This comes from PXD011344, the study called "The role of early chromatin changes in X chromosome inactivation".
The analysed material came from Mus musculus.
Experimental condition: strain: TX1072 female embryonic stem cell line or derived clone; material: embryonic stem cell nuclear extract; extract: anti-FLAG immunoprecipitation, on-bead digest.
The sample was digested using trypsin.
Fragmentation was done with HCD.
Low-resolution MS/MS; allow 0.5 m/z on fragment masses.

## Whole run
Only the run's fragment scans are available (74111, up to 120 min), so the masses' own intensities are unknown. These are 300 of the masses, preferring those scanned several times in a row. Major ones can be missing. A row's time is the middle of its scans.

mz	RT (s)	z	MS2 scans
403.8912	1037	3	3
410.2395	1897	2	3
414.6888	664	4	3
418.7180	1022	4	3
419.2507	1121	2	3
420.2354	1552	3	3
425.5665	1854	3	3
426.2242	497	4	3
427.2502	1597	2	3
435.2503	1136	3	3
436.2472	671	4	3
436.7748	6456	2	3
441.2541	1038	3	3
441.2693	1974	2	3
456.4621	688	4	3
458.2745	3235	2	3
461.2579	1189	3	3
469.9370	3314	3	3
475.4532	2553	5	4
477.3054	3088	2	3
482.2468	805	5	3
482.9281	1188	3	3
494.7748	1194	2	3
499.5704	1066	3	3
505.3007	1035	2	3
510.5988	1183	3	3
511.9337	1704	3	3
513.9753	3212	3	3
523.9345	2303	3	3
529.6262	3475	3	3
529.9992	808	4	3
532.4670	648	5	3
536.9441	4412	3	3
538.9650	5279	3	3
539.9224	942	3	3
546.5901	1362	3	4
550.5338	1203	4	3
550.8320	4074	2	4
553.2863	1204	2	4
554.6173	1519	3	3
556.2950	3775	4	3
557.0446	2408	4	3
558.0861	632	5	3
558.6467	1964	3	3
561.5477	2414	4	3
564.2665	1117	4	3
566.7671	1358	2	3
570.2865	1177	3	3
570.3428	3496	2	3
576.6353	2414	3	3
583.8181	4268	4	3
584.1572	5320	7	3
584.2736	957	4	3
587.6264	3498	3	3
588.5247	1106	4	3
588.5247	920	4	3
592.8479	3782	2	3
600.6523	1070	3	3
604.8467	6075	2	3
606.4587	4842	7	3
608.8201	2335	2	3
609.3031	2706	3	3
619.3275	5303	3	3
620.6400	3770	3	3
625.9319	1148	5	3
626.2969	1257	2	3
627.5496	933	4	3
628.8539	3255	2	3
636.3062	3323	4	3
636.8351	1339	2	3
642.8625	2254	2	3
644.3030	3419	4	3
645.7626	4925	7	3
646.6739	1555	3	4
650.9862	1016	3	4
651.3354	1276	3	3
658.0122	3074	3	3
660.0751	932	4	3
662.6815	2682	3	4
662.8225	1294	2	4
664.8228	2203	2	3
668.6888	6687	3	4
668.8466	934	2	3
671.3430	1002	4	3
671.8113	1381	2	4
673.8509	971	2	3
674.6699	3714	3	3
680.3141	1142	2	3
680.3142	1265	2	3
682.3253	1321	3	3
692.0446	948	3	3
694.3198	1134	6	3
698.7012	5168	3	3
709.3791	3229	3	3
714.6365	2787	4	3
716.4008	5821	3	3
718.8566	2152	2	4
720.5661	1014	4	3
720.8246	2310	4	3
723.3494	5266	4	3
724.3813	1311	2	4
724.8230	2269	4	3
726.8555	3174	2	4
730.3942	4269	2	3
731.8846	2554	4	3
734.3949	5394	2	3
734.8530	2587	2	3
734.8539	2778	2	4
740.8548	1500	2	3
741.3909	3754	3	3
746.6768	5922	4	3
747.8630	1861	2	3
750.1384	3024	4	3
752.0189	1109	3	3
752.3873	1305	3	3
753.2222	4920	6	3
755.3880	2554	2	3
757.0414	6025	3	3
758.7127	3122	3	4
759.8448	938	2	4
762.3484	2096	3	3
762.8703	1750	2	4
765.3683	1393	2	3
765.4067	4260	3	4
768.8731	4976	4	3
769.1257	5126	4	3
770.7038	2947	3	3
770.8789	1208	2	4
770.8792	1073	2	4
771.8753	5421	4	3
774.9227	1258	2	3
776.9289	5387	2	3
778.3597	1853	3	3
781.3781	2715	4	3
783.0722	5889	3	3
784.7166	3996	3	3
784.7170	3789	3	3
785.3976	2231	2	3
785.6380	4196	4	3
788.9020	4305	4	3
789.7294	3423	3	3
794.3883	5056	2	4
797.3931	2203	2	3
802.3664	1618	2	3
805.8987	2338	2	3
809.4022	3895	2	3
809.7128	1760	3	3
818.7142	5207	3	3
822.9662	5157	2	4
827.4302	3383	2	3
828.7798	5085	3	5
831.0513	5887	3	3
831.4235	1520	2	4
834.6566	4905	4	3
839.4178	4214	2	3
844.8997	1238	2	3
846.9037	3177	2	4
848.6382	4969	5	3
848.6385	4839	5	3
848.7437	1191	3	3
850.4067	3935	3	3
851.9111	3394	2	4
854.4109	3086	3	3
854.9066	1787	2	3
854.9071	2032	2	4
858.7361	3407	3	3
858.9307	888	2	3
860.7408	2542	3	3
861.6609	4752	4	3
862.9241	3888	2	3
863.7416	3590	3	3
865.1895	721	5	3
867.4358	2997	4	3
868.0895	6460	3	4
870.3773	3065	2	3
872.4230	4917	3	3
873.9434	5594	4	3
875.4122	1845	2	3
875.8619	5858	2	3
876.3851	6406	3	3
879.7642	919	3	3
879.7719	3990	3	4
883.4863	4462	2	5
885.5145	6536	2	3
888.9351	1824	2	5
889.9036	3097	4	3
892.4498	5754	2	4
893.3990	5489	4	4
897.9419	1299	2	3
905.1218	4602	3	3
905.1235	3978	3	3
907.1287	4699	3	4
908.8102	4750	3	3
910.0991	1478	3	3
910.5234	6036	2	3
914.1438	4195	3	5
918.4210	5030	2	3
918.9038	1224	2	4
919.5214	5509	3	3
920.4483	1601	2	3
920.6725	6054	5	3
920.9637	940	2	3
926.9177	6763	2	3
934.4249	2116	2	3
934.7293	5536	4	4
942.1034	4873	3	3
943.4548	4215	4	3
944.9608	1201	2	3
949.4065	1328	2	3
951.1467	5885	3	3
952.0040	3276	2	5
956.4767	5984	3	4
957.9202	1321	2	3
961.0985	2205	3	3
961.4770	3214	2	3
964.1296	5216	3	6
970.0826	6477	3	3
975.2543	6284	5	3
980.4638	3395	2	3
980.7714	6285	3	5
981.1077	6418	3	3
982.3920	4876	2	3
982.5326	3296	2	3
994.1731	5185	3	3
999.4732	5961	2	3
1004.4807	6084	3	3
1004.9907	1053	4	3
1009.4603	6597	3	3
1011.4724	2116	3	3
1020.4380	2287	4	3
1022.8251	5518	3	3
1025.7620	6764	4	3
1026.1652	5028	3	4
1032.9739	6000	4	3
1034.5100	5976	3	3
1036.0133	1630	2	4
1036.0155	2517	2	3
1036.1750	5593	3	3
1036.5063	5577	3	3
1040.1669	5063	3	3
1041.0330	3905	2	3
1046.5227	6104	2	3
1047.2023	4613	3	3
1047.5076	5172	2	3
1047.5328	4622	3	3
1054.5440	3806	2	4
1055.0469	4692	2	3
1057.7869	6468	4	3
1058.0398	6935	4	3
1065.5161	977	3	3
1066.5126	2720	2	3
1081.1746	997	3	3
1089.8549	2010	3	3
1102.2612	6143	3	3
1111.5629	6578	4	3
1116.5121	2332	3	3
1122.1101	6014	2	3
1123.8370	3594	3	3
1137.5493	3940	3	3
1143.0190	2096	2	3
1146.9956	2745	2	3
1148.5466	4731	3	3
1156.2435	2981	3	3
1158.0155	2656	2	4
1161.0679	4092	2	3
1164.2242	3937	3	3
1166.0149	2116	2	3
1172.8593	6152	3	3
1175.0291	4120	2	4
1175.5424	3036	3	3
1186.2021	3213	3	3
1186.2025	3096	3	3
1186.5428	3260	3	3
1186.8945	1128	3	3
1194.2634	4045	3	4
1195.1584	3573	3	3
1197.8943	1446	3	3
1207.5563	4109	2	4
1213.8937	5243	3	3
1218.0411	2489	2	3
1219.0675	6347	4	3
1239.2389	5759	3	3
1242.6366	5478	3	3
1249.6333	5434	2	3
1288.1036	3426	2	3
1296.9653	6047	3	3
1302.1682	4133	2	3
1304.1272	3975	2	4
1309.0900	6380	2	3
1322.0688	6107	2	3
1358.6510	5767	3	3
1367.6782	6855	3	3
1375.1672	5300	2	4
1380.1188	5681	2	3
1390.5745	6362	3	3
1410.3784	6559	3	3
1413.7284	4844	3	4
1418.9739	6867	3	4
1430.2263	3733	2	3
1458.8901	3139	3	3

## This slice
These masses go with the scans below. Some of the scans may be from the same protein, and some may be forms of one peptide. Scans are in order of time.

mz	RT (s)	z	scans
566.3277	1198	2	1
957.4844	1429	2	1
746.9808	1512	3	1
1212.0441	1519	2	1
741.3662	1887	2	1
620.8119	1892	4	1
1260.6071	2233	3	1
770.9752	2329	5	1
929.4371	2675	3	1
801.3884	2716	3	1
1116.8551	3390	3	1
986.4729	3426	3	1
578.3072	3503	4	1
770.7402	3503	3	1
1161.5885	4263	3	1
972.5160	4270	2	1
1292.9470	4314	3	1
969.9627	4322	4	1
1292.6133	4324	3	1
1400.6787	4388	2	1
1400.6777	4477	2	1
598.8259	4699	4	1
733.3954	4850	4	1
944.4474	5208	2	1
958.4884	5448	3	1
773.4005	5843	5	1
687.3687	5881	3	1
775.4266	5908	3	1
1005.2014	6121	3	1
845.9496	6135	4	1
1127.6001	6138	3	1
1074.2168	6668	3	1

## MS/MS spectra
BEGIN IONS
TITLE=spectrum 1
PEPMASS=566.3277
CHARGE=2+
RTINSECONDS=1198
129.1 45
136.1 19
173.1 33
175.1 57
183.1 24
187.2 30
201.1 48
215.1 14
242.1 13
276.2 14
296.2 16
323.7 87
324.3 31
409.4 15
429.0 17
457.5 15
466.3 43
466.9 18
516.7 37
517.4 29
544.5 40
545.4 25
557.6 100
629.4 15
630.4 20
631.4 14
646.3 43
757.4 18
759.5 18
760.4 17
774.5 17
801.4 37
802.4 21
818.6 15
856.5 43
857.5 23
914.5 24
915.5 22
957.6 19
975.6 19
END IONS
Ion assignments: 173.1 is a2, 175.1 is y1, 183.1 is b2-H2O, 201.1 is b2, 296.2 is b3-H2O, 323.7 is y5^2, 466.3 is y8^2, 516.7 is y9^2, 545.4 is y4, 557.6 is p-H2O^2, 629.4 is y5-NH3, 646.3 is y5, 801.4 is b8, 802.4 is b8 13C, 818.6 is y7, 914.5 is y8-NH3, 957.6 is b9
Putative peptide: VTLGDTLTRR (near certain, 99%)
Source protein: Apoptotic chromatin condensation inducer in the nucleus (Acin1, Q9JIX8)

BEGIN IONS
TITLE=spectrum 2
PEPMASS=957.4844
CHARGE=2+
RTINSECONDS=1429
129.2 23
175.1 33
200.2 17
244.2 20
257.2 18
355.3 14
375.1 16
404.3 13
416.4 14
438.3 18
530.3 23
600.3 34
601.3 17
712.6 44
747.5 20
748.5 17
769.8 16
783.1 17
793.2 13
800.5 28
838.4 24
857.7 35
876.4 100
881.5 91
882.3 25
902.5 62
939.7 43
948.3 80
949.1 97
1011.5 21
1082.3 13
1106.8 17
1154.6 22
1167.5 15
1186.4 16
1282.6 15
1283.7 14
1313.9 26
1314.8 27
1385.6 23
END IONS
Ion assignments: 129.2 is y1-H2O, 200.2 is b2, 244.2 is y2-NH3, 257.2 is b3, 375.1 is y3, 404.3 is b4, 600.3 is y5, 601.3 is y5 13C, 747.5 is y6, 857.7 is y14^2, 948.3 is p-H2O^2, 1282.6 is y10, 1283.7 is y10 13C, 1313.9 is b11
Putative peptide: AQGFQVEYKDFPKNNK selected as M+1 (very likely, 90%)
Source protein: Double-stranded RNA-binding protein Staufen homolog 1 (Stau1, Q9Z108)

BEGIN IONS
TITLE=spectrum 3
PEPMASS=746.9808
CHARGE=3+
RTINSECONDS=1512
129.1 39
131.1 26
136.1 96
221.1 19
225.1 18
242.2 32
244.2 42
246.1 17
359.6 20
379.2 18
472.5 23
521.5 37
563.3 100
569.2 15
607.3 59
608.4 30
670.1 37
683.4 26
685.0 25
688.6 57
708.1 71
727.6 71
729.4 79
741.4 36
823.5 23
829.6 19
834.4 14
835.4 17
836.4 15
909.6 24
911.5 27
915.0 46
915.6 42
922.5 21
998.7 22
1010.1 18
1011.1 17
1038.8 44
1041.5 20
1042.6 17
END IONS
Ion assignments: 129.1 is y1-H2O, 136.1 is Y immonium, 221.1 is b2, 379.2 is y3, 607.3 is y5, 608.4 is y5 13C, 741.4 is p-H2O^3, 834.4 is y7, 1010.1 is y19^2, 1038.8 is y20^2
Putative peptide: YGGDSDHPSDGETSVQPMMTK (very likely, 90%)
Source protein: Microprocessor complex subunit DGCR8 (Dgcr8, Q9EQM6)

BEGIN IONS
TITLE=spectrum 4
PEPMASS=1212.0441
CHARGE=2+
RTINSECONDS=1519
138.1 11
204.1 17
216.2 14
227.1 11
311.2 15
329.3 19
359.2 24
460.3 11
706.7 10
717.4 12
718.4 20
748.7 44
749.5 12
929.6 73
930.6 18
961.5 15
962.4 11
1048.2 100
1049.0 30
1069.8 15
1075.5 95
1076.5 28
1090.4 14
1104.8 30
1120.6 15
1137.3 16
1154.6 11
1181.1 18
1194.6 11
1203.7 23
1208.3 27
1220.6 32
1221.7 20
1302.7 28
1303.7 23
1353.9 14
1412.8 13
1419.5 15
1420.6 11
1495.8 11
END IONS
Ion assignments: 216.2 is b2, 311.2 is b3-H2O, 329.3 is b3, 359.2 is y3, 460.3 is y4, 717.4 is y6, 718.4 is b6, 961.5 is y8, 962.4 is y8 13C, 1048.2 is y18^2, 1075.5 is b10, 1076.5 is b10 13C, 1090.4 is y9, 1104.8 is y19^2, 1419.5 is y12, 1420.6 is y12 13C
Putative peptide: SKLPEYSQAAEEEEDQETPSR (near certain, 99%)
Source protein: a variant or close relative of Apoptotic chromatin condensation inducer in the nucleus (Acin1, Q9JIX8)

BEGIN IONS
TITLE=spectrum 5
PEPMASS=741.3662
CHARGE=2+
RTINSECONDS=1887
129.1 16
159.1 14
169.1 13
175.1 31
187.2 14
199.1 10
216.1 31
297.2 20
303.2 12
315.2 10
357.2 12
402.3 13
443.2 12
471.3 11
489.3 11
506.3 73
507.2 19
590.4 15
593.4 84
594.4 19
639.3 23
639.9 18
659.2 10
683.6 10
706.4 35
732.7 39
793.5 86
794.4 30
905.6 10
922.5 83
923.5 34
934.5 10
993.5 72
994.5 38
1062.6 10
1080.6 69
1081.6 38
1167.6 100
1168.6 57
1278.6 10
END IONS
Ion assignments: 159.1 is a2, 169.1 is b2-H2O, 175.1 is y1, 187.2 is b2, 297.2 is b3-H2O, 315.2 is b3, 402.3 is b4, 471.3 is b5-H2O, 489.3 is b5, 506.3 is y4, 507.2 is y4 13C, 593.4 is y5, 594.4 is y5 13C, 639.3 is y12-H2O^2, 706.4 is y6, 732.7 is p-H2O^2, 793.5 is y7, 794.4 is y7 13C, 905.6 is y8-NH3, 922.5 is y8, 923.5 is y8 13C, 993.5 is y9, 994.5 is y9 13C, 1062.6 is y10-H2O, 1080.6 is y10, 1081.6 is y10 13C, 1167.6 is y11, 1168.6 is y11 13C, 1278.6 is y12-NH3
Putative peptide: VSQSSAESLSPSFR (near certain, 99%)
Source protein: Inactive tyrosine-protein kinase PRAG1 (Prag1, Q571I4)

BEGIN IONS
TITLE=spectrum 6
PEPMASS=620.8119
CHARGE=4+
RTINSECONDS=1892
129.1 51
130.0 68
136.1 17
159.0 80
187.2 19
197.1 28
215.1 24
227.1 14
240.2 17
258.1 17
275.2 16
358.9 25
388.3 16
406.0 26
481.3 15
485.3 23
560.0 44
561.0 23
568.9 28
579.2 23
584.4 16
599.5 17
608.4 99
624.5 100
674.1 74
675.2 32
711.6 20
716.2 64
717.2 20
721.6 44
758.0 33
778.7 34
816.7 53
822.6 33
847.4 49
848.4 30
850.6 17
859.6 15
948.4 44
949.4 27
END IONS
Ion assignments: 129.1 is y1-H2O, 130.0 is b2^2 or y1-NH3, 159.0 is W immonium, 240.2 is b2-H2O, 258.1 is b2, 275.2 is y2, 388.3 is y3, 485.3 is b4, 624.5 is b12^2, 674.1 is b13^2, 758.0 is b14-H2O^2, 847.4 is y7 or b8, 948.4 is y8, 949.4 is y8 13C
Putative peptide: KEQVPAGHSQGQVWTGDTWIQK (near certain, 99%)
Source protein: Inactive tyrosine-protein kinase PRAG1 (Prag1, Q571I4)

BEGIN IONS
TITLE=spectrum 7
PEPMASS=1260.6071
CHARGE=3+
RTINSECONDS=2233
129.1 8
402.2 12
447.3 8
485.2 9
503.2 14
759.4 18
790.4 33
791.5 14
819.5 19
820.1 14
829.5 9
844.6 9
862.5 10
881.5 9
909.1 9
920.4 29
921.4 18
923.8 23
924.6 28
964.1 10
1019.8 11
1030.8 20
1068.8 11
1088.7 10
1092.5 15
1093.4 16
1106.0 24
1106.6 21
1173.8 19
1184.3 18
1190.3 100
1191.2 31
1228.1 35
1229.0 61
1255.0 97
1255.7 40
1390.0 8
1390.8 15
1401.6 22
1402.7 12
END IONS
Ion assignments: 129.1 is y1-H2O, 402.2 is b4, 447.3 is y4, 485.2 is b5-H2O, 503.2 is b5, 759.4 is y7, 829.5 is b9, 862.5 is y8, 1092.5 is y10, 1093.4 is y32^3, 1106.0 is y20^2, 1173.8 is b24^2, 1184.3 is y35^3, 1190.3 is y22^2, 1255.0 is p-H2O^3, 1390.0 is y26^2, 1401.6 is b15, 1402.7 is b15 13C
Putative peptide: TKGDTPASAGDTLSVPAPAVQHEDTIKTECPNTNEGK (very likely, 90%)
Source protein: a variant or close relative of MICOS complex subunit Mic60 (Immt, Q8CAQ8)

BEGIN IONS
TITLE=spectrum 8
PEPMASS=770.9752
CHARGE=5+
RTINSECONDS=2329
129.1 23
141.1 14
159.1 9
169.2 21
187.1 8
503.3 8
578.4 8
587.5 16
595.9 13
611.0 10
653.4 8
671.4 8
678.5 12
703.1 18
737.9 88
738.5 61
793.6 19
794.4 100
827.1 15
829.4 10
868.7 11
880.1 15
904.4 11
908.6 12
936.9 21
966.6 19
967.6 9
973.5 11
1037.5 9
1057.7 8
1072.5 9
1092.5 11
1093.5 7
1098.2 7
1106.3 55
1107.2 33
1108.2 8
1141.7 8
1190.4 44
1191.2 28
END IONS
Ion assignments: 129.1 is y1-H2O, 187.1 is y2-NH3, 503.3 is b5, 578.4 is b13-H2O^2, 587.5 is b13^2, 611.0 is y11^2, 653.4 is b7-H2O, 671.4 is b7, 737.9 is y20^3, 827.1 is y23^3, 829.4 is b9, 908.6 is y16^2, 973.5 is y9-H2O, 1057.7 is y19^2, 1072.5 is b12, 1092.5 is y10, 1093.5 is y10 13C, 1106.3 is y20^2, 1141.7 is y21^2, 1190.4 is y22^2
Putative peptide: TKGDTPASAAGDTLSVPAPAVQHEDTIKTECPNTNEGK (very likely, 90%)
Source protein: a variant or close relative of MICOS complex subunit Mic60 (Immt, Q8CAQ8)

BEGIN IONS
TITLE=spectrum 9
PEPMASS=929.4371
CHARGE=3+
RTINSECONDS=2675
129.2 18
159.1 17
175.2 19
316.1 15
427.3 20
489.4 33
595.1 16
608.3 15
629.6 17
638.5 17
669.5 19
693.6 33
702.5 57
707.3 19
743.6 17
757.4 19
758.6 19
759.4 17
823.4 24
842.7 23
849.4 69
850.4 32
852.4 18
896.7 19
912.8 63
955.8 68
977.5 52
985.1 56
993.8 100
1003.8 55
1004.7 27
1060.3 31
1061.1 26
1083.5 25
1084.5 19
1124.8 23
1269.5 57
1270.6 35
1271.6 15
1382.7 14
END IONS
Ion assignments: 129.2 is y1-H2O, 316.1 is b6^2, 489.4 is b9^2, 595.1 is b11^2, 608.3 is y5, 629.6 is b12-H2O^2, 638.5 is b12^2, 693.6 is b13-H2O^2, 702.5 is b13^2, 759.4 is b14^2, 823.4 is y7, 842.7 is b23^3 or b16-H2O^2, 849.4 is b8, 850.4 is b8 13C, 852.4 is b16^2, 977.5 is b9, 1083.5 is y9, 1084.5 is y9 13C, 1269.5 is y11, 1270.6 is y11 13C, 1382.7 is y12
Putative peptide: HSTPHAAFQPNSQIGEEMSQNSFIK selected as M+1 (toss-up, 60%); else HSTPHAAFQPN(deam)SQIGEEMSQNSFIK (long shot, 15%); else HSTPHAAFQPNSQ(deam)IGEEMSQNSFIK (long shot, 10%)
Source protein: Apoptotic chromatin condensation inducer in the nucleus (Acin1, Q9JIX8)

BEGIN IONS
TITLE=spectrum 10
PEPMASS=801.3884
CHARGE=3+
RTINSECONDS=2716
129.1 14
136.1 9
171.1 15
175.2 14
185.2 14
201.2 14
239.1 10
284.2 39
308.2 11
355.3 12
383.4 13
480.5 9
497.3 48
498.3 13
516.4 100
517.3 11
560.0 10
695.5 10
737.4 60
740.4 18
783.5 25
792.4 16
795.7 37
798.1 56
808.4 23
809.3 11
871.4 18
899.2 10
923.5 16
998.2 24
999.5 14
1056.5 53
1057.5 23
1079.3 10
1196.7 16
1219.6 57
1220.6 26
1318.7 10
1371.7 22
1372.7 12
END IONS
Ion assignments: 129.1 is a1, 136.1 is Y immonium, 175.2 is y1, 383.4 is b3-NH3, 480.5 is y4, 516.4 is b8^2, 560.0 is b9^2, 695.5 is y6, 740.4 is b12^2, 795.7 is p-H2O^3, 798.1 is b13^2, 808.4 is y7, 923.5 is y8, 1079.3 is b18^2, 1371.7 is y12, 1372.7 is y12 13C
Putative peptide: RRSQEQMDSFTLDINTAYAR (very likely, 90%)
Source protein: MICOS complex subunit Mic60 (Immt, Q8CAQ8)

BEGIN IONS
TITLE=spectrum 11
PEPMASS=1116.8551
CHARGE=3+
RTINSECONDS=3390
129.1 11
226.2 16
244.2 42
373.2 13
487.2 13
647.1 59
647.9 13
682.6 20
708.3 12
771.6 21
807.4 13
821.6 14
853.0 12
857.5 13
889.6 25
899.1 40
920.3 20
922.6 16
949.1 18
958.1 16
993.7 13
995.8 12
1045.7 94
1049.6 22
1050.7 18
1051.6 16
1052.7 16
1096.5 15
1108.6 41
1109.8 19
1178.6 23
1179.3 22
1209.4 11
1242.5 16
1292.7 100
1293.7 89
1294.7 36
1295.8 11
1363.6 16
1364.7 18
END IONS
Ion assignments: 129.1 is y1-H2O, 226.2 is y2-H2O, 244.2 is y2, 373.2 is y3, 487.2 is b5-H2O, 647.1 is y12^2, 682.6 is y13^2, 922.6 is b17^2, 949.1 is b18-H2O^2 or y27^3, 958.1 is b18^2, 993.7 is b19^2, 1049.6 is y30^3, 1051.6 is y9, 1108.6 is y10, 1109.8 is y10 13C, 1178.6 is y11-NH3, 1242.5 is b11, 1292.7 is y12, 1293.7 is y12 13C, 1363.6 is y13, 1364.7 is y13 13C
Putative peptide: DSNTSYTETKDPSCGQEAAAPSGPQLQVLEPK (very likely, 90%)
Source protein: Apoptotic chromatin condensation inducer in the nucleus (Acin1, Q9JIX8)

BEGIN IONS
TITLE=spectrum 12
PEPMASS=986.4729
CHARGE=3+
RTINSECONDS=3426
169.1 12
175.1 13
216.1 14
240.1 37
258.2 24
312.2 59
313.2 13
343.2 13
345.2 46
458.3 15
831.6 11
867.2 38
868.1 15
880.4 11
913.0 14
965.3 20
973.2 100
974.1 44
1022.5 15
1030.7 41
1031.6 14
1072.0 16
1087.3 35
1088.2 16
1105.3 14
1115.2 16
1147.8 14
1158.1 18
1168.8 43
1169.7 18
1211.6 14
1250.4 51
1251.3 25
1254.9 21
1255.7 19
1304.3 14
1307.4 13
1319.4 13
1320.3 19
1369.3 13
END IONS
Ion assignments: 216.1 is b2, 258.2 is y2-NH3, 345.2 is b3, 458.3 is b4, 831.6 is y14^2, 867.2 is y15^2, 880.4 is b7-NH3, 973.2 is y17^2, 1030.7 is y18^2, 1087.3 is y19^2, 1168.8 is y20^2, 1250.4 is y21^2
Putative peptide: TNEIYYLDPDAPLSRPSTQDNQYQK selected as M+1 (very likely, 85%); else another sequence or form (long shot, 15%)
Source protein: Coiled-coil domain-containing protein 66 (Ccdc66, Q6NS45)

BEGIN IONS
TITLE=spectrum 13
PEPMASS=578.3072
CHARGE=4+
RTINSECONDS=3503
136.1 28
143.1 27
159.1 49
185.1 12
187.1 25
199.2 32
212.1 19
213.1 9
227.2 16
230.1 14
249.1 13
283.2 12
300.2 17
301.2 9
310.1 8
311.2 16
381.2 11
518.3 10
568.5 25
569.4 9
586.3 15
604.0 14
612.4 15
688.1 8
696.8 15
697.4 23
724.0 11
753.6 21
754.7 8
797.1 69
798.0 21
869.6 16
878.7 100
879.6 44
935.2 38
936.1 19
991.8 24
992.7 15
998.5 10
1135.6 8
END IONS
Ion assignments: 136.1 is Y immonium, 143.1 is b2, 159.1 is W immonium, 212.1 is b3-H2O, 230.1 is b3, 310.1 is y2, 311.2 is b4-H2O, 381.2 is y3, 518.3 is y4, 568.5 is y9^2, 586.3 is y14^3, 604.0 is y10^2, 696.8 is y11^2, 753.6 is y12^2, 797.1 is y13^2, 869.6 is y14-H2O^2, 878.7 is y14^2, 935.2 is y15^2, 991.8 is y16^2, 998.5 is y8, 1135.6 is y9
Putative peptide: AASVLLYSLWAHTELHHAYK (near certain, 99%)
Source protein: Plakophilin-2 (Pkp2, Q9CQ73)

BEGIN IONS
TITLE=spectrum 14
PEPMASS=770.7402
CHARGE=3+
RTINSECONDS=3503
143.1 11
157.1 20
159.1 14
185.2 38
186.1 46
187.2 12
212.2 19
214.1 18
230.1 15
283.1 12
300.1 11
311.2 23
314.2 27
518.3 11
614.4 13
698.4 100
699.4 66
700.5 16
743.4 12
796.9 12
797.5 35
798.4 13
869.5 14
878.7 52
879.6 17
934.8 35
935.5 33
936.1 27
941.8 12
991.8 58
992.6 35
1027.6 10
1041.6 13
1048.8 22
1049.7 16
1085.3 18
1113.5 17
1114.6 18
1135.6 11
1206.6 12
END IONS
The same neutral mass as scan 13, at another charge and at about the same time. The peaks in common include that scan's b2, b3, y4, y9, y13^2, y14^2, y15^2 and y16^2.
Ion assignments: 143.1 is b2, 159.1 is W immonium, 212.2 is b3-H2O, 230.1 is b3, 311.2 is b4-H2O, 518.3 is y4, 698.4 is b13-H2O^2, 796.9 is y13^2, 869.5 is y14-H2O^2, 878.7 is y14^2, 934.8 is y15^2, 991.8 is y16^2, 1135.6 is y9, 1206.6 is y10
Putative peptide: AASVLLYSLWAHTELHHAYK (very likely, 90%)
Source protein: Plakophilin-2 (Pkp2, Q9CQ73)

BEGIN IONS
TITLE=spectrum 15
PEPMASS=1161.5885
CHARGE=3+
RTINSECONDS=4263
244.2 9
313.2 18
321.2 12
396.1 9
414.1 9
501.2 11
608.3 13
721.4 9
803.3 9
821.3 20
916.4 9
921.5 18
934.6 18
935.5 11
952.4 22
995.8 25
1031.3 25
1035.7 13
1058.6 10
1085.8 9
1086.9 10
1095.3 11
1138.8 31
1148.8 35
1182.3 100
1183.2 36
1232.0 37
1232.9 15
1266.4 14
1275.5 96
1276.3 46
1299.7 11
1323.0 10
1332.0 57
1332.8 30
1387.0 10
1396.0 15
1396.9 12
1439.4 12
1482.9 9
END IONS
Ion assignments: 244.2 is b3, 313.2 is b4-H2O, 321.2 is y3, 414.1 is b5-H2O, 501.2 is b6-H2O, 608.3 is y6, 721.4 is y7, 803.3 is b9-H2O, 821.3 is b9, 916.4 is b10-H2O, 921.5 is y9, 934.6 is b10, 935.5 is b10 13C, 952.4 is y18^2, 995.8 is y19^2, 1031.3 is y20^2, 1058.6 is y10, 1095.3 is y21^2, 1138.8 is y22^2, 1182.3 is y23^2, 1232.0 is y24^2, 1266.4 is y25-H2O^2, 1275.5 is y25^2, 1299.7 is y12, 1332.0 is y26^2, 1396.0 is y27^2, 1439.4 is y28^2, 1482.9 is y29^2
Putative peptide: AATSTSSSQLSVSSQASSSSTQLQLHSLLSSISSK (near certain, 99%)
Source protein: Inactive tyrosine-protein kinase PRAG1 (Prag1, Q571I4)

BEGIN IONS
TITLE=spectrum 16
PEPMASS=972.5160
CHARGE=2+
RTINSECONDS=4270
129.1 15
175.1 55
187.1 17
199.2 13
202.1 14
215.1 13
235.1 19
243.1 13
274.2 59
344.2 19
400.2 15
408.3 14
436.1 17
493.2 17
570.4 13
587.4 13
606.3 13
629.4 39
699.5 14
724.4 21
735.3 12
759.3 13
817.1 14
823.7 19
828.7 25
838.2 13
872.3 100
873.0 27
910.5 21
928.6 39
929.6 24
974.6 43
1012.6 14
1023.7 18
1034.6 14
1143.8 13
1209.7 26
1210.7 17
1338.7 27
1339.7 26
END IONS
Ion assignments: 175.1 is y1, 202.1 is b2, 408.3 is a4, 436.1 is b4, 493.2 is b5, 570.4 is y5-NH3, 587.4 is y5, 606.3 is b6, 724.4 is y6, 735.3 is b7, 823.7 is y13^2, 872.3 is y14^2, 910.5 is y7, 1023.7 is y8, 1034.6 is b9, 1209.7 is y9, 1210.7 is y9 13C, 1338.7 is y10, 1339.7 is y10 13C
Putative peptide: SNPHGIEWLWHSIVIR (near certain, 99%)
Source protein: Plakophilin-2 (Pkp2, Q9CQ73)

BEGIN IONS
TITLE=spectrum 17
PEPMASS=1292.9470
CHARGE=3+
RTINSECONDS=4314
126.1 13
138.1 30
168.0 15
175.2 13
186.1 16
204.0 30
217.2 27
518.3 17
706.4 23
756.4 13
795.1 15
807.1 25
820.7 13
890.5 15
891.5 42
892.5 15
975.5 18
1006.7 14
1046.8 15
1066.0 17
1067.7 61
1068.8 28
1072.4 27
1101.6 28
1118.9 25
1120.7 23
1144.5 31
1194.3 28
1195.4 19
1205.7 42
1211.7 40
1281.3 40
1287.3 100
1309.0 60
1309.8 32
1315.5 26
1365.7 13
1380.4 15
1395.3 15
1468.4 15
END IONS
Ion assignments: no ion series assigned
Putative peptide: not identified

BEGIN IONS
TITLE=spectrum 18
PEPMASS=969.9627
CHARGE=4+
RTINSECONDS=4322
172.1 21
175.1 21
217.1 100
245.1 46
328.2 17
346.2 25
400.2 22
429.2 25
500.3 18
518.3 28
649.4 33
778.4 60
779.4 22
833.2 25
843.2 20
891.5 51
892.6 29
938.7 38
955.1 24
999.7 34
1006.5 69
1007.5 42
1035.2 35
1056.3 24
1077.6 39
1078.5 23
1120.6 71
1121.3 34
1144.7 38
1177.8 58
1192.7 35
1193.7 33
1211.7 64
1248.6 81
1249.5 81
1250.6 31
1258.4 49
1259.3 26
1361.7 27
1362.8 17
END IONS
Ion assignments: 175.1 is y1, 217.1 is a2, 245.1 is b2, 328.2 is b3-H2O, 346.2 is b3, 400.2 is y3-NH3, 429.2 is b4-H2O, 500.3 is b5-H2O or y4-H2O, 518.3 is y4 or b5, 649.4 is y5, 778.4 is y6, 779.4 is y6 13C, 843.2 is y23-H2O^3, 891.5 is y7, 892.6 is y7 13C, 1006.5 is y8, 1007.5 is y8 13C, 1035.2 is y30^3, 1077.6 is y9, 1078.5 is y9 13C, 1120.6 is y33^3 or b34^3, 1177.8 is y35^3, 1211.7 is y36^3, 1248.6 is y11, 1258.4 is b26^2, 1361.7 is y12, 1362.8 is y12 13C
Putative peptide: MLTTAGQAAVGSGDAHGDRSVFADAQLGNADIEMTLER selected as M+1 (likely, 65%); else MLTTAGQAAVGSGDAHGDRSVFADAQLGN(deam)ADIEMTLER (long shot, 5%); else MLTTAGQAAVGSGDAHGDR(cit)SVFADAQLGNADIEMTLER (long shot, 5%); else another sequence or form (long shot, 25%)
Source protein: Plakophilin-2 (Pkp2, Q9CQ73), if the peptide is right

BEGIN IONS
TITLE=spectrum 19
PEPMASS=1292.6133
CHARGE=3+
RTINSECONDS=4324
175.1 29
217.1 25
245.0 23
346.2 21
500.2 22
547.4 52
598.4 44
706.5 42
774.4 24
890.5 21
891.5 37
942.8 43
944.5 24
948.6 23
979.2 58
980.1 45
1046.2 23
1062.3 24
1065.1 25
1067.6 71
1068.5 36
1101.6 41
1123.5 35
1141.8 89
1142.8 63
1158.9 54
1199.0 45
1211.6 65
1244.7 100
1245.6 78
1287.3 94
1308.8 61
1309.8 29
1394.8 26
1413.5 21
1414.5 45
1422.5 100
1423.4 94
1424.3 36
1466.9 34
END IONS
Ion assignments: 175.1 is y1, 217.1 is a2, 245.0 is b2, 346.2 is b3, 500.2 is b5-H2O or y4-H2O, 774.4 is b8, 891.5 is y7, 942.8 is b20^2, 944.5 is b10, 1158.9 is b24^2, 1211.6 is y36^3, 1308.8 is y24^2, 1394.8 is y26^2, 1466.9 is y28^2
Putative peptide: MLTTAGQAAVGSGDAHGDRSVFADAQLGNADIEMTLER (very likely, 90%)
Source protein: Plakophilin-2 (Pkp2, Q9CQ73)

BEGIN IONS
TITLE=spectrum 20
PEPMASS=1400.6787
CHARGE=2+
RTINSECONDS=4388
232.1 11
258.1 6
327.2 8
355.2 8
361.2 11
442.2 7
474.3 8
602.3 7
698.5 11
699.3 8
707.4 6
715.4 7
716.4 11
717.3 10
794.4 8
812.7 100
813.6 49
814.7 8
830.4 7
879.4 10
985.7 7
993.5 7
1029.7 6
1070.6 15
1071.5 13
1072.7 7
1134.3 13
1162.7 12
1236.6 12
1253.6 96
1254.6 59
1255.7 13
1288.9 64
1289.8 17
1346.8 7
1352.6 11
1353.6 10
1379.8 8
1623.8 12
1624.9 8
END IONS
Ion assignments: 232.1 is y2, 258.1 is b3-H2O, 361.2 is y3, 474.3 is y4, 715.4 is a8, 716.4 is y6, 830.4 is b9, 879.4 is y7, 993.5 is y8, 1029.7 is y18^2, 1236.6 is y10-NH3, 1253.6 is y10, 1254.6 is y10 13C, 1352.6 is y11, 1353.6 is y11 13C
Putative peptide: TSSISGPLSPAYTGQ(deam)VPYNYNQLEGR (toss-up, 55%); else TSSISGPLSPAYTGQVPYNYNQLEGR selected as M+1 (long shot, 20%); else TSSISGPLSPAYTGQVPYN(deam)YNQLEGR (long shot, 10%); else another sequence or form (long shot, 15%)
Source protein: Isoform 2 of Spectrin beta chain, non-erythrocytic 1 (Sptbn1, Q62261-2)

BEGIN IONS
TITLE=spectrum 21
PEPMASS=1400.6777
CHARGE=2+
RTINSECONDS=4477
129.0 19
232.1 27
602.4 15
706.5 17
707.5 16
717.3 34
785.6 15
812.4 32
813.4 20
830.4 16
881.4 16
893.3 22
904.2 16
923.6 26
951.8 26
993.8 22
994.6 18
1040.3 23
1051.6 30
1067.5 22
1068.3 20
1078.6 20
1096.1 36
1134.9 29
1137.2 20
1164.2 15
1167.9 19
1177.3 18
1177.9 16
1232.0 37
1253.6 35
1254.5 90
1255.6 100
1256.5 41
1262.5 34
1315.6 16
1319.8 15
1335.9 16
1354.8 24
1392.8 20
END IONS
Ion assignments: 232.1 is y2, 602.4 is y5, 717.3 is y6, 812.4 is b9-H2O, 813.4 is b9-H2O 13C, 830.4 is b9, 1134.9 is y20^2, 1254.5 is y10, 1262.5 is b13, 1319.8 is b14
Putative peptide: TSSISGPLSPAYTGQVPYNYN(deam)QLEGR (likely, 75%); else TSSISGPLSPAYTGQVPYNYNQ(deam)LEGR (long shot, 5%); else another sequence or form (long shot, 20%)
Localization is not certain.
Source protein: Isoform 2 of Spectrin beta chain, non-erythrocytic 1 (Sptbn1, Q62261-2)

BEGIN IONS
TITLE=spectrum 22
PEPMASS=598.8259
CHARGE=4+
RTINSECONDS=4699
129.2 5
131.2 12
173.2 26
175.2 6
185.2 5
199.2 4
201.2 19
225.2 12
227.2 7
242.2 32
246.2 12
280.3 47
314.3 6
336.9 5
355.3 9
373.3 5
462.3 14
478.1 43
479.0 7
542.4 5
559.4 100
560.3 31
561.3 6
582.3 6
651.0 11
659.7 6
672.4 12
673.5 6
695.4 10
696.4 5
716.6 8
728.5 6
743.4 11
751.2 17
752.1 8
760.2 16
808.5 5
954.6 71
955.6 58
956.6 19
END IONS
Ion assignments: 173.2 is a2, 175.2 is y1, 201.2 is b2, 246.2 is y2, 280.3 is y5^2, 314.3 is b3, 336.9 is y6^2, 462.3 is y4, 542.4 is y5-NH3, 559.4 is y5, 560.3 is y5 13C, 672.4 is y6, 716.6 is b14-H2O^2, 743.4 is y7, 760.2 is b15-H2O^2
Putative peptide: TVLGQQILGHLDSSSLALPSEAR (very likely, 90%)
Source protein: Plakophilin-2 (Pkp2, Q9CQ73)

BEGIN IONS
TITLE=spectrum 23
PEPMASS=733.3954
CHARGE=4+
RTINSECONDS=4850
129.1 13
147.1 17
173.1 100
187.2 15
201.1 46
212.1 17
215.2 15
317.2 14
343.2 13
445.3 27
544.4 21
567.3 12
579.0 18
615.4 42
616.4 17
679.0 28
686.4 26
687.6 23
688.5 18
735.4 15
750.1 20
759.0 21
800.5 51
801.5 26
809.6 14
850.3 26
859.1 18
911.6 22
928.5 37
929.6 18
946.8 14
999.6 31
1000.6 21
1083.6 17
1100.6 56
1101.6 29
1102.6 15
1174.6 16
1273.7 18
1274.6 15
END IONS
Ion assignments: 129.1 is y1-H2O, 147.1 is y1, 173.1 is a2, 201.1 is b2, 317.2 is y3, 445.3 is y4, 544.4 is y5, 615.4 is y6, 616.4 is y6 13C, 686.4 is y7, 735.4 is b14-H2O^2, 800.5 is y8, 801.5 is y8 13C, 859.1 is b16^2, 911.6 is y9-NH3, 928.5 is y9, 929.6 is y9 13C, 999.6 is y10, 1083.6 is y11-NH3, 1100.6 is y11, 1101.6 is y11 13C, 1174.6 is b11, 1273.7 is b12, 1274.6 is b12 13C
Putative peptide: SLEDALNRTSSVTLQTITAQNAAVQAVK selected as M+1 (very likely, 85%); else another sequence or form (long shot, 15%)
Source protein: MICOS complex subunit Mic60 (Immt, Q8CAQ8)

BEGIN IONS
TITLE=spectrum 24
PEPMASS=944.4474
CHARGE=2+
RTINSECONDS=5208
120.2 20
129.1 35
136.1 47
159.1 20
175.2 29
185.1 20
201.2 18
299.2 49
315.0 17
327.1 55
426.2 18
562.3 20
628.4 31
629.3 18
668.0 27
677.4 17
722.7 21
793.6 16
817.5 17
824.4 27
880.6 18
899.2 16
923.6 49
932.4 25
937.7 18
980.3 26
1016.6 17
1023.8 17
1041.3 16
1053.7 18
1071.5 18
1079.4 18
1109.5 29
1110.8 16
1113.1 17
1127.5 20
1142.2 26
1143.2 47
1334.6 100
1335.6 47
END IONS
Ion assignments: 120.2 is F immonium, 159.1 is W immonium, 175.2 is y1, 299.2 is a2, 327.1 is b2, 426.2 is b3, 562.3 is y5, 668.0 is y11^2, 677.4 is y6, 824.4 is y7, 923.6 is y8, 1109.5 is y9, 1334.6 is y11, 1335.6 is y11 13C
Putative peptide: YYVQPQWVFDCVNAR (near certain, 99%)
Source protein: Pescadillo homolog (Pes1, Q9EQ61)

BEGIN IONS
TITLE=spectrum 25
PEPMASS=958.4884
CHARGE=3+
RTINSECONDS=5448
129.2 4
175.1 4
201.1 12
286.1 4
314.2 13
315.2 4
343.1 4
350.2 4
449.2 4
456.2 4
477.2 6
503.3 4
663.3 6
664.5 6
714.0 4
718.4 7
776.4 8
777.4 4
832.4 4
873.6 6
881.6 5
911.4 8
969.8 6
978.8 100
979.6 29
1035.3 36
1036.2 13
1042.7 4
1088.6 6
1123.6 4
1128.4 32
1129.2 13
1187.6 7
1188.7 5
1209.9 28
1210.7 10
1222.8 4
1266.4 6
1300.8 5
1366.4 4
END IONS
Ion assignments: 175.1 is y1, 286.1 is y2-H2O, 343.1 is b4, 456.2 is b5, 503.3 is y4, 832.4 is y7, 873.6 is y15^2, 978.8 is y17^2, 1035.3 is y18^2, 1088.6 is y9, 1128.4 is y19^2, 1187.6 is y10, 1188.7 is y10 13C, 1209.9 is y20^2, 1266.4 is y21^2, 1300.8 is y11, 1366.4 is y23^2
Putative peptide: AAPCIYWLPLTESQIVQKEAEQAER (near certain, 99%)
Source protein: Apoptotic chromatin condensation inducer in the nucleus (Acin1, Q9JIX8)

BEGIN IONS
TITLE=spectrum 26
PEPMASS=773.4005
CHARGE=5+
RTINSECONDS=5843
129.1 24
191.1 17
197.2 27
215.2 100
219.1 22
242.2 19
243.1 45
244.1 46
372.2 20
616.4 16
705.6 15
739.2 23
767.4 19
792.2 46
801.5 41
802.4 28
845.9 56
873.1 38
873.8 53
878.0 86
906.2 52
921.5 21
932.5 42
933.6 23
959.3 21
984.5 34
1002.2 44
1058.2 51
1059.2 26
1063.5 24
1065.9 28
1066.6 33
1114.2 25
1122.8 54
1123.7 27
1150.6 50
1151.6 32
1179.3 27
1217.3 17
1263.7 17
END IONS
Ion assignments: 129.1 is y1-H2O, 215.2 is a2, 243.1 is b2, 244.1 is y2, 372.2 is y3, 616.4 is y5, 767.4 is y21^3, 801.5 is y7, 932.5 is y8, 933.6 is y8 13C, 984.5 is y27^3, 1058.2 is y19^2, 1063.5 is y9, 1150.6 is y10, 1151.6 is y10 13C, 1263.7 is y11
Putative peptide: EIIQDVTLHDLDVANARPQGGQDILSMMGQLMKPK selected as M+1 (likely, 80%); else another sequence or form (long shot, 20%)
Source protein: RuvB-like 1 (Ruvbl1, P60122), if the peptide is right

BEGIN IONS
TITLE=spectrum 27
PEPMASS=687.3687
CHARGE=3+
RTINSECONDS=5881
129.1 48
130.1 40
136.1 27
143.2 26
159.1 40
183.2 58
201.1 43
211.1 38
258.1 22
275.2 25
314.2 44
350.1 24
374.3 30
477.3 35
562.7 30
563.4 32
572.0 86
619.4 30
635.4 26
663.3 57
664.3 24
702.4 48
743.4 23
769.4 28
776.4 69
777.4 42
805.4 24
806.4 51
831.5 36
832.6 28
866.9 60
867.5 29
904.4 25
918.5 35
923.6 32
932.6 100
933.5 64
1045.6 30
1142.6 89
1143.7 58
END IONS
Relative to scan 25, the neutral mass is about 813.36 Da lighter. Moved by the same mass, divided by the ion's charge: scan 25's y9 to 275.2 (y2 here), y10 to 374.3 (y3 here), y17^2 to 572.0 (y10^2 here).
Ion assignments: 129.1 is y1-H2O, 136.1 is Y immonium, 143.2 is b2, 159.1 is W immonium, 258.1 is y2-NH3, 275.2 is y2, 374.3 is y3, 572.0 is y10^2, 619.4 is b6, 702.4 is y6, 805.4 is b7, 831.5 is y7, 918.5 is b8, 932.6 is y8, 933.5 is y8 13C, 1045.6 is y9, 1142.6 is y10, 1143.7 is y10 13C
Putative peptide: AAPCIYWLPLTESQIVQK (near certain, 99%)
Source protein: Apoptotic chromatin condensation inducer in the nucleus (Acin1, Q9JIX8)

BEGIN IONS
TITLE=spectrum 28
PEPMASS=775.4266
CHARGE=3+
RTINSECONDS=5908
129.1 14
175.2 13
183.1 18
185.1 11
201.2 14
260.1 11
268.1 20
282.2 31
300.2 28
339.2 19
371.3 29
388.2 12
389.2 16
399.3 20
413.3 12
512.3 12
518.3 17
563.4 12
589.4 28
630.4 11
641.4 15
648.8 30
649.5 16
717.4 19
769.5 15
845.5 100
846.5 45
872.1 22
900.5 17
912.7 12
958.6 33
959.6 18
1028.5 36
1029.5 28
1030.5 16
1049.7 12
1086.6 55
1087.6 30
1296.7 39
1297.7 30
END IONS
Ion assignments: 175.2 is y1, 282.2 is b3-H2O, 300.2 is b3, 371.3 is y3-H2O or a4, 388.2 is y7^2, 389.2 is y3, 399.3 is b4, 512.3 is b5, 518.3 is y4, 563.4 is b10^2, 589.4 is y5, 641.4 is b6, 648.8 is y13^2 or b12^2, 717.4 is y6, 845.5 is y8, 846.5 is y8 13C, 900.5 is b8, 958.6 is y9, 959.6 is y9 13C, 1028.5 is b9, 1086.6 is y11, 1087.6 is y11 13C, 1296.7 is y13, 1297.7 is y13 13C
Putative peptide: VSLVLEQMQPLGALAGQAELTR (near certain, 99%)
Source protein: Isoform 2 of Cingulin (Cgn, P59242-2)

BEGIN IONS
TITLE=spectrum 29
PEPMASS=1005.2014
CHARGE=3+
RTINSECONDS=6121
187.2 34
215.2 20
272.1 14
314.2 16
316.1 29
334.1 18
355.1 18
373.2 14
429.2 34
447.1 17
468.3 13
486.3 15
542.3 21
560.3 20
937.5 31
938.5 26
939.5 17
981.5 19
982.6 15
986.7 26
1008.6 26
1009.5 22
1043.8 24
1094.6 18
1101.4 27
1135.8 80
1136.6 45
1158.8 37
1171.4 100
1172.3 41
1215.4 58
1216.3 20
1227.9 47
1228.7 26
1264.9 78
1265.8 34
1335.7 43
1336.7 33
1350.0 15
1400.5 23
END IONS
Ion assignments: 187.2 is a2, 215.2 is b2, 316.1 is b3, 355.1 is b4-H2O, 373.2 is b4, 468.3 is b5-H2O, 486.3 is b5, 1101.4 is y22^2, 1158.8 is y23^2, 1215.4 is y24^2, 1264.9 is y25^2, 1335.7 is y13, 1336.7 is y13 13C, 1350.0 is y27^2, 1400.5 is y28^2
Putative peptide: TLTGIVIDSGDGVTHVIPVAEGYVIGSCIK (very likely, 90%)
Source protein: Actin-related protein 3B (Actr3b, Q641P0)

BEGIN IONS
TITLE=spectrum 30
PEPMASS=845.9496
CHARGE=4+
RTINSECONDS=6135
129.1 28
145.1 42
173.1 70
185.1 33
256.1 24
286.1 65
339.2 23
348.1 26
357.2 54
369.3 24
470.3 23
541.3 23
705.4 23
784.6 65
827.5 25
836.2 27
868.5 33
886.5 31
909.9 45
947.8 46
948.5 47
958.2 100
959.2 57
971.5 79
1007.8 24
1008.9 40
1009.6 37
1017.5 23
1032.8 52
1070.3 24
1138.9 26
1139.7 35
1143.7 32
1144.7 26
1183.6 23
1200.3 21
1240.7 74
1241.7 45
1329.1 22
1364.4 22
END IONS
Ion assignments: 129.1 is y1-H2O, 145.1 is a2, 173.1 is b2, 286.1 is b3, 339.2 is b4-H2O, 357.2 is b4, 470.3 is b5, 541.3 is b6, 705.4 is y6, 784.6 is y14^2, 836.2 is y15^2, 868.5 is y7, 886.5 is y24^3, 909.9 is y16^2 or y25^3, 958.2 is y17^2, 971.5 is y27^3, 1007.8 is y18^2, 1008.9 is y28^3, 1032.8 is y29^3, 1070.3 is y30^3, 1143.7 is y21^2, 1183.6 is y10, 1200.3 is y22^2, 1240.7 is y11, 1241.7 is y11 13C, 1329.1 is y24^2, 1364.4 is y25^2
Putative peptide: TALALAIAQELGSKVPFCPMVGSEVYSTEIKK (near certain, 99%)
Source protein: RuvB-like 1 (Ruvbl1, P60122)

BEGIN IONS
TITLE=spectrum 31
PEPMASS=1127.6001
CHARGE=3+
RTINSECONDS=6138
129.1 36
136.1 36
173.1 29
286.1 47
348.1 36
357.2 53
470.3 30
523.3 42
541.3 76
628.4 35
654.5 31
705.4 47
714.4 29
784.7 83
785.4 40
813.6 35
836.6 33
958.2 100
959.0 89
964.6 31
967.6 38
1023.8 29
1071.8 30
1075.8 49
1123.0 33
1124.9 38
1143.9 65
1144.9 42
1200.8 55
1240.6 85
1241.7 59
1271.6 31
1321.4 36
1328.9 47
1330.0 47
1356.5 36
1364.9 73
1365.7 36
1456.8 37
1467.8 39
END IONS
The same neutral mass as scan 30, at another charge and at about the same time. Shared peaks include scan 30's b4, b5, b6, y6, y11, y17^2, y21^2 and y24^2.
Ion assignments: 136.1 is Y immonium, 173.1 is b2, 286.1 is b3, 357.2 is b4, 470.3 is b5, 523.3 is b6-H2O, 541.3 is b6, 654.5 is b7, 705.4 is y6, 714.4 is y19^3 or b21^3, 958.2 is y17^2, 967.6 is y8, 1071.8 is y19^2, 1143.9 is y21^2, 1240.6 is y11, 1241.7 is y11 13C, 1328.9 is y24^2
Putative peptide: TALALAIAQELGSKVPFCPMVGSEVYSTEIKK (very likely, 90%)
Source protein: RuvB-like 1 (Ruvbl1, P60122)

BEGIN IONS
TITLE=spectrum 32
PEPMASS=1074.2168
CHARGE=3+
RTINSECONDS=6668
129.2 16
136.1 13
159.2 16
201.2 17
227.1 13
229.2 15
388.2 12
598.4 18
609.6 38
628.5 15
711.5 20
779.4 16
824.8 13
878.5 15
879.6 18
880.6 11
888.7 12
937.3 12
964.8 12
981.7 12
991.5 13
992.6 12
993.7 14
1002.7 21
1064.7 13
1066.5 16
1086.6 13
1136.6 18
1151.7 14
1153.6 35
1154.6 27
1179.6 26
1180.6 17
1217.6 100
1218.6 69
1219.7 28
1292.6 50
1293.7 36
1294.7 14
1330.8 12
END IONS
Ion assignments: 129.2 is y1-H2O, 136.1 is Y immonium, 159.2 is y3^2, 609.6 is b11^2, 779.4 is y14^2, 878.5 is y8, 991.5 is y9, 993.7 is y18-H2O^2 or b18^2, 1002.7 is y18^2, 1086.6 is b10-H2O, 1217.6 is b11, 1218.6 is b11 13C
Putative peptide: VLEMPYQGGELSM(ox)VILLPKDIEDESTGLK (very likely, 90%); else DILSSNNQHGILPLSWNIPELVNM(ox)GQWK selected as M+1 (long shot, 5%)
The evidence is split between these peptides.
Source protein: Leukocyte elastase inhibitor A (Serpinb1a, Q9D154)

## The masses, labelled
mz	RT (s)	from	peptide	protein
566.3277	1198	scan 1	VTLGDTLTRR	Acin1
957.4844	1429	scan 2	AQGFQVEYKDFPKNNK selected as M+1	Stau1
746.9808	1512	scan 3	YGGDSDHPSDGETSVQPMMTK	Dgcr8
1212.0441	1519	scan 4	SKLPEYSQAAEEEEDQETPSR	a variant or close relative of Acin1
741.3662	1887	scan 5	VSQSSAESLSPSFR	Prag1
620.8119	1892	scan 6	KEQVPAGHSQGQVWTGDTWIQK	Prag1
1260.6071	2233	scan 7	TKGDTPASAGDTLSVPAPAVQHEDTIKTECPNTNEGK	a variant or close relative of Immt
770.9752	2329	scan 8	TKGDTPASAAGDTLSVPAPAVQHEDTIKTECPNTNEGK	a variant or close relative of Immt
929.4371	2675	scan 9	HSTPHAAFQPNSQIGEEMSQNSFIK selected as M+1 (modification uncertain)	Acin1
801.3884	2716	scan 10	RRSQEQMDSFTLDINTAYAR	Immt
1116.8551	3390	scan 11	DSNTSYTETKDPSCGQEAAAPSGPQLQVLEPK	Acin1
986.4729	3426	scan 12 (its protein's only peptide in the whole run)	TNEIYYLDPDAPLSRPSTQDNQYQK selected as M+1	Ccdc66 (rests on one peptide)
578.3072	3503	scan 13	AASVLLYSLWAHTELHHAYK	Pkp2
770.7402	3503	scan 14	AASVLLYSLWAHTELHHAYK	Pkp2
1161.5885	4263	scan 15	AATSTSSSQLSVSSQASSSSTQLQLHSLLSSISSK	Prag1
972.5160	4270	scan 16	SNPHGIEWLWHSIVIR	Pkp2
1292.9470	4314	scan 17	unknown	-
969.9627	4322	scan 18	MLTTAGQAAVGSGDAHGDRSVFADAQLGNADIEMTLER selected as M+1 (uncertain)	Pkp2, if the peptide is right
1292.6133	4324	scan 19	MLTTAGQAAVGSGDAHGDRSVFADAQLGNADIEMTLER	Pkp2
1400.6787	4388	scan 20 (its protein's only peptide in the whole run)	TSSISGPLSPAYTGQ(deam)VPYNYNQLEGR (modification uncertain)	Sptbn1 (rests on one peptide)
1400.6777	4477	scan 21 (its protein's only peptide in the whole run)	TSSISGPLSPAYTGQVPYNYN(deam)QLEGR (site uncertain)	Sptbn1 (rests on one peptide)
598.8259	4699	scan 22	TVLGQQILGHLDSSSLALPSEAR	Pkp2
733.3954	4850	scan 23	SLEDALNRTSSVTLQTITAQNAAVQAVK selected as M+1	Immt
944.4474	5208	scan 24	YYVQPQWVFDCVNAR	Pes1
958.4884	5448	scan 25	AAPCIYWLPLTESQIVQKEAEQAER	Acin1
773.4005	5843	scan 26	EIIQDVTLHDLDVANARPQGGQDILSMMGQLMKPK selected as M+1 (uncertain)	Ruvbl1, if the peptide is right
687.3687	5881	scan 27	AAPCIYWLPLTESQIVQK	Acin1
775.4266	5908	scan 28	VSLVLEQMQPLGALAGQAELTR	Cgn
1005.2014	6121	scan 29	TLTGIVIDSGDGVTHVIPVAEGYVIGSCIK	Actr3b
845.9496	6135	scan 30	TALALAIAQELGSKVPFCPMVGSEVYSTEIKK	Ruvbl1
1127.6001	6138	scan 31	TALALAIAQELGSKVPFCPMVGSEVYSTEIKK	Ruvbl1
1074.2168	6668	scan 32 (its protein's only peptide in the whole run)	VLEMPYQGGELSM(ox)VILLPKDIEDESTGLK	Serpinb1a (rests on one peptide)

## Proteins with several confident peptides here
- Scans 1, 4, 9, 11, 25 and 27: 6 peptides of Apoptotic chromatin condensation inducer in the nucleus (Acin1, Q9JIX8) or of its close relatives.
- Scans 5, 6 and 15: 3 peptides of Inactive tyrosine-protein kinase PRAG1 (Prag1, Q571I4). These scans cover residues 411-432, 711-724 and 892-926 of its 1373 residues.
- Scans 7, 8, 10 and 23: 4 peptides of MICOS complex subunit Mic60 (Immt, Q8CAQ8) or of its close relatives.
- Scans 13, 14, 16, 19 and 22: 4 peptides of Plakophilin-2 (Pkp2, Q9CQ73). These scans cover residues 15-37, 276-313, 583-598 and 753-772 of its 795 residues. Scan 18 may belong here too.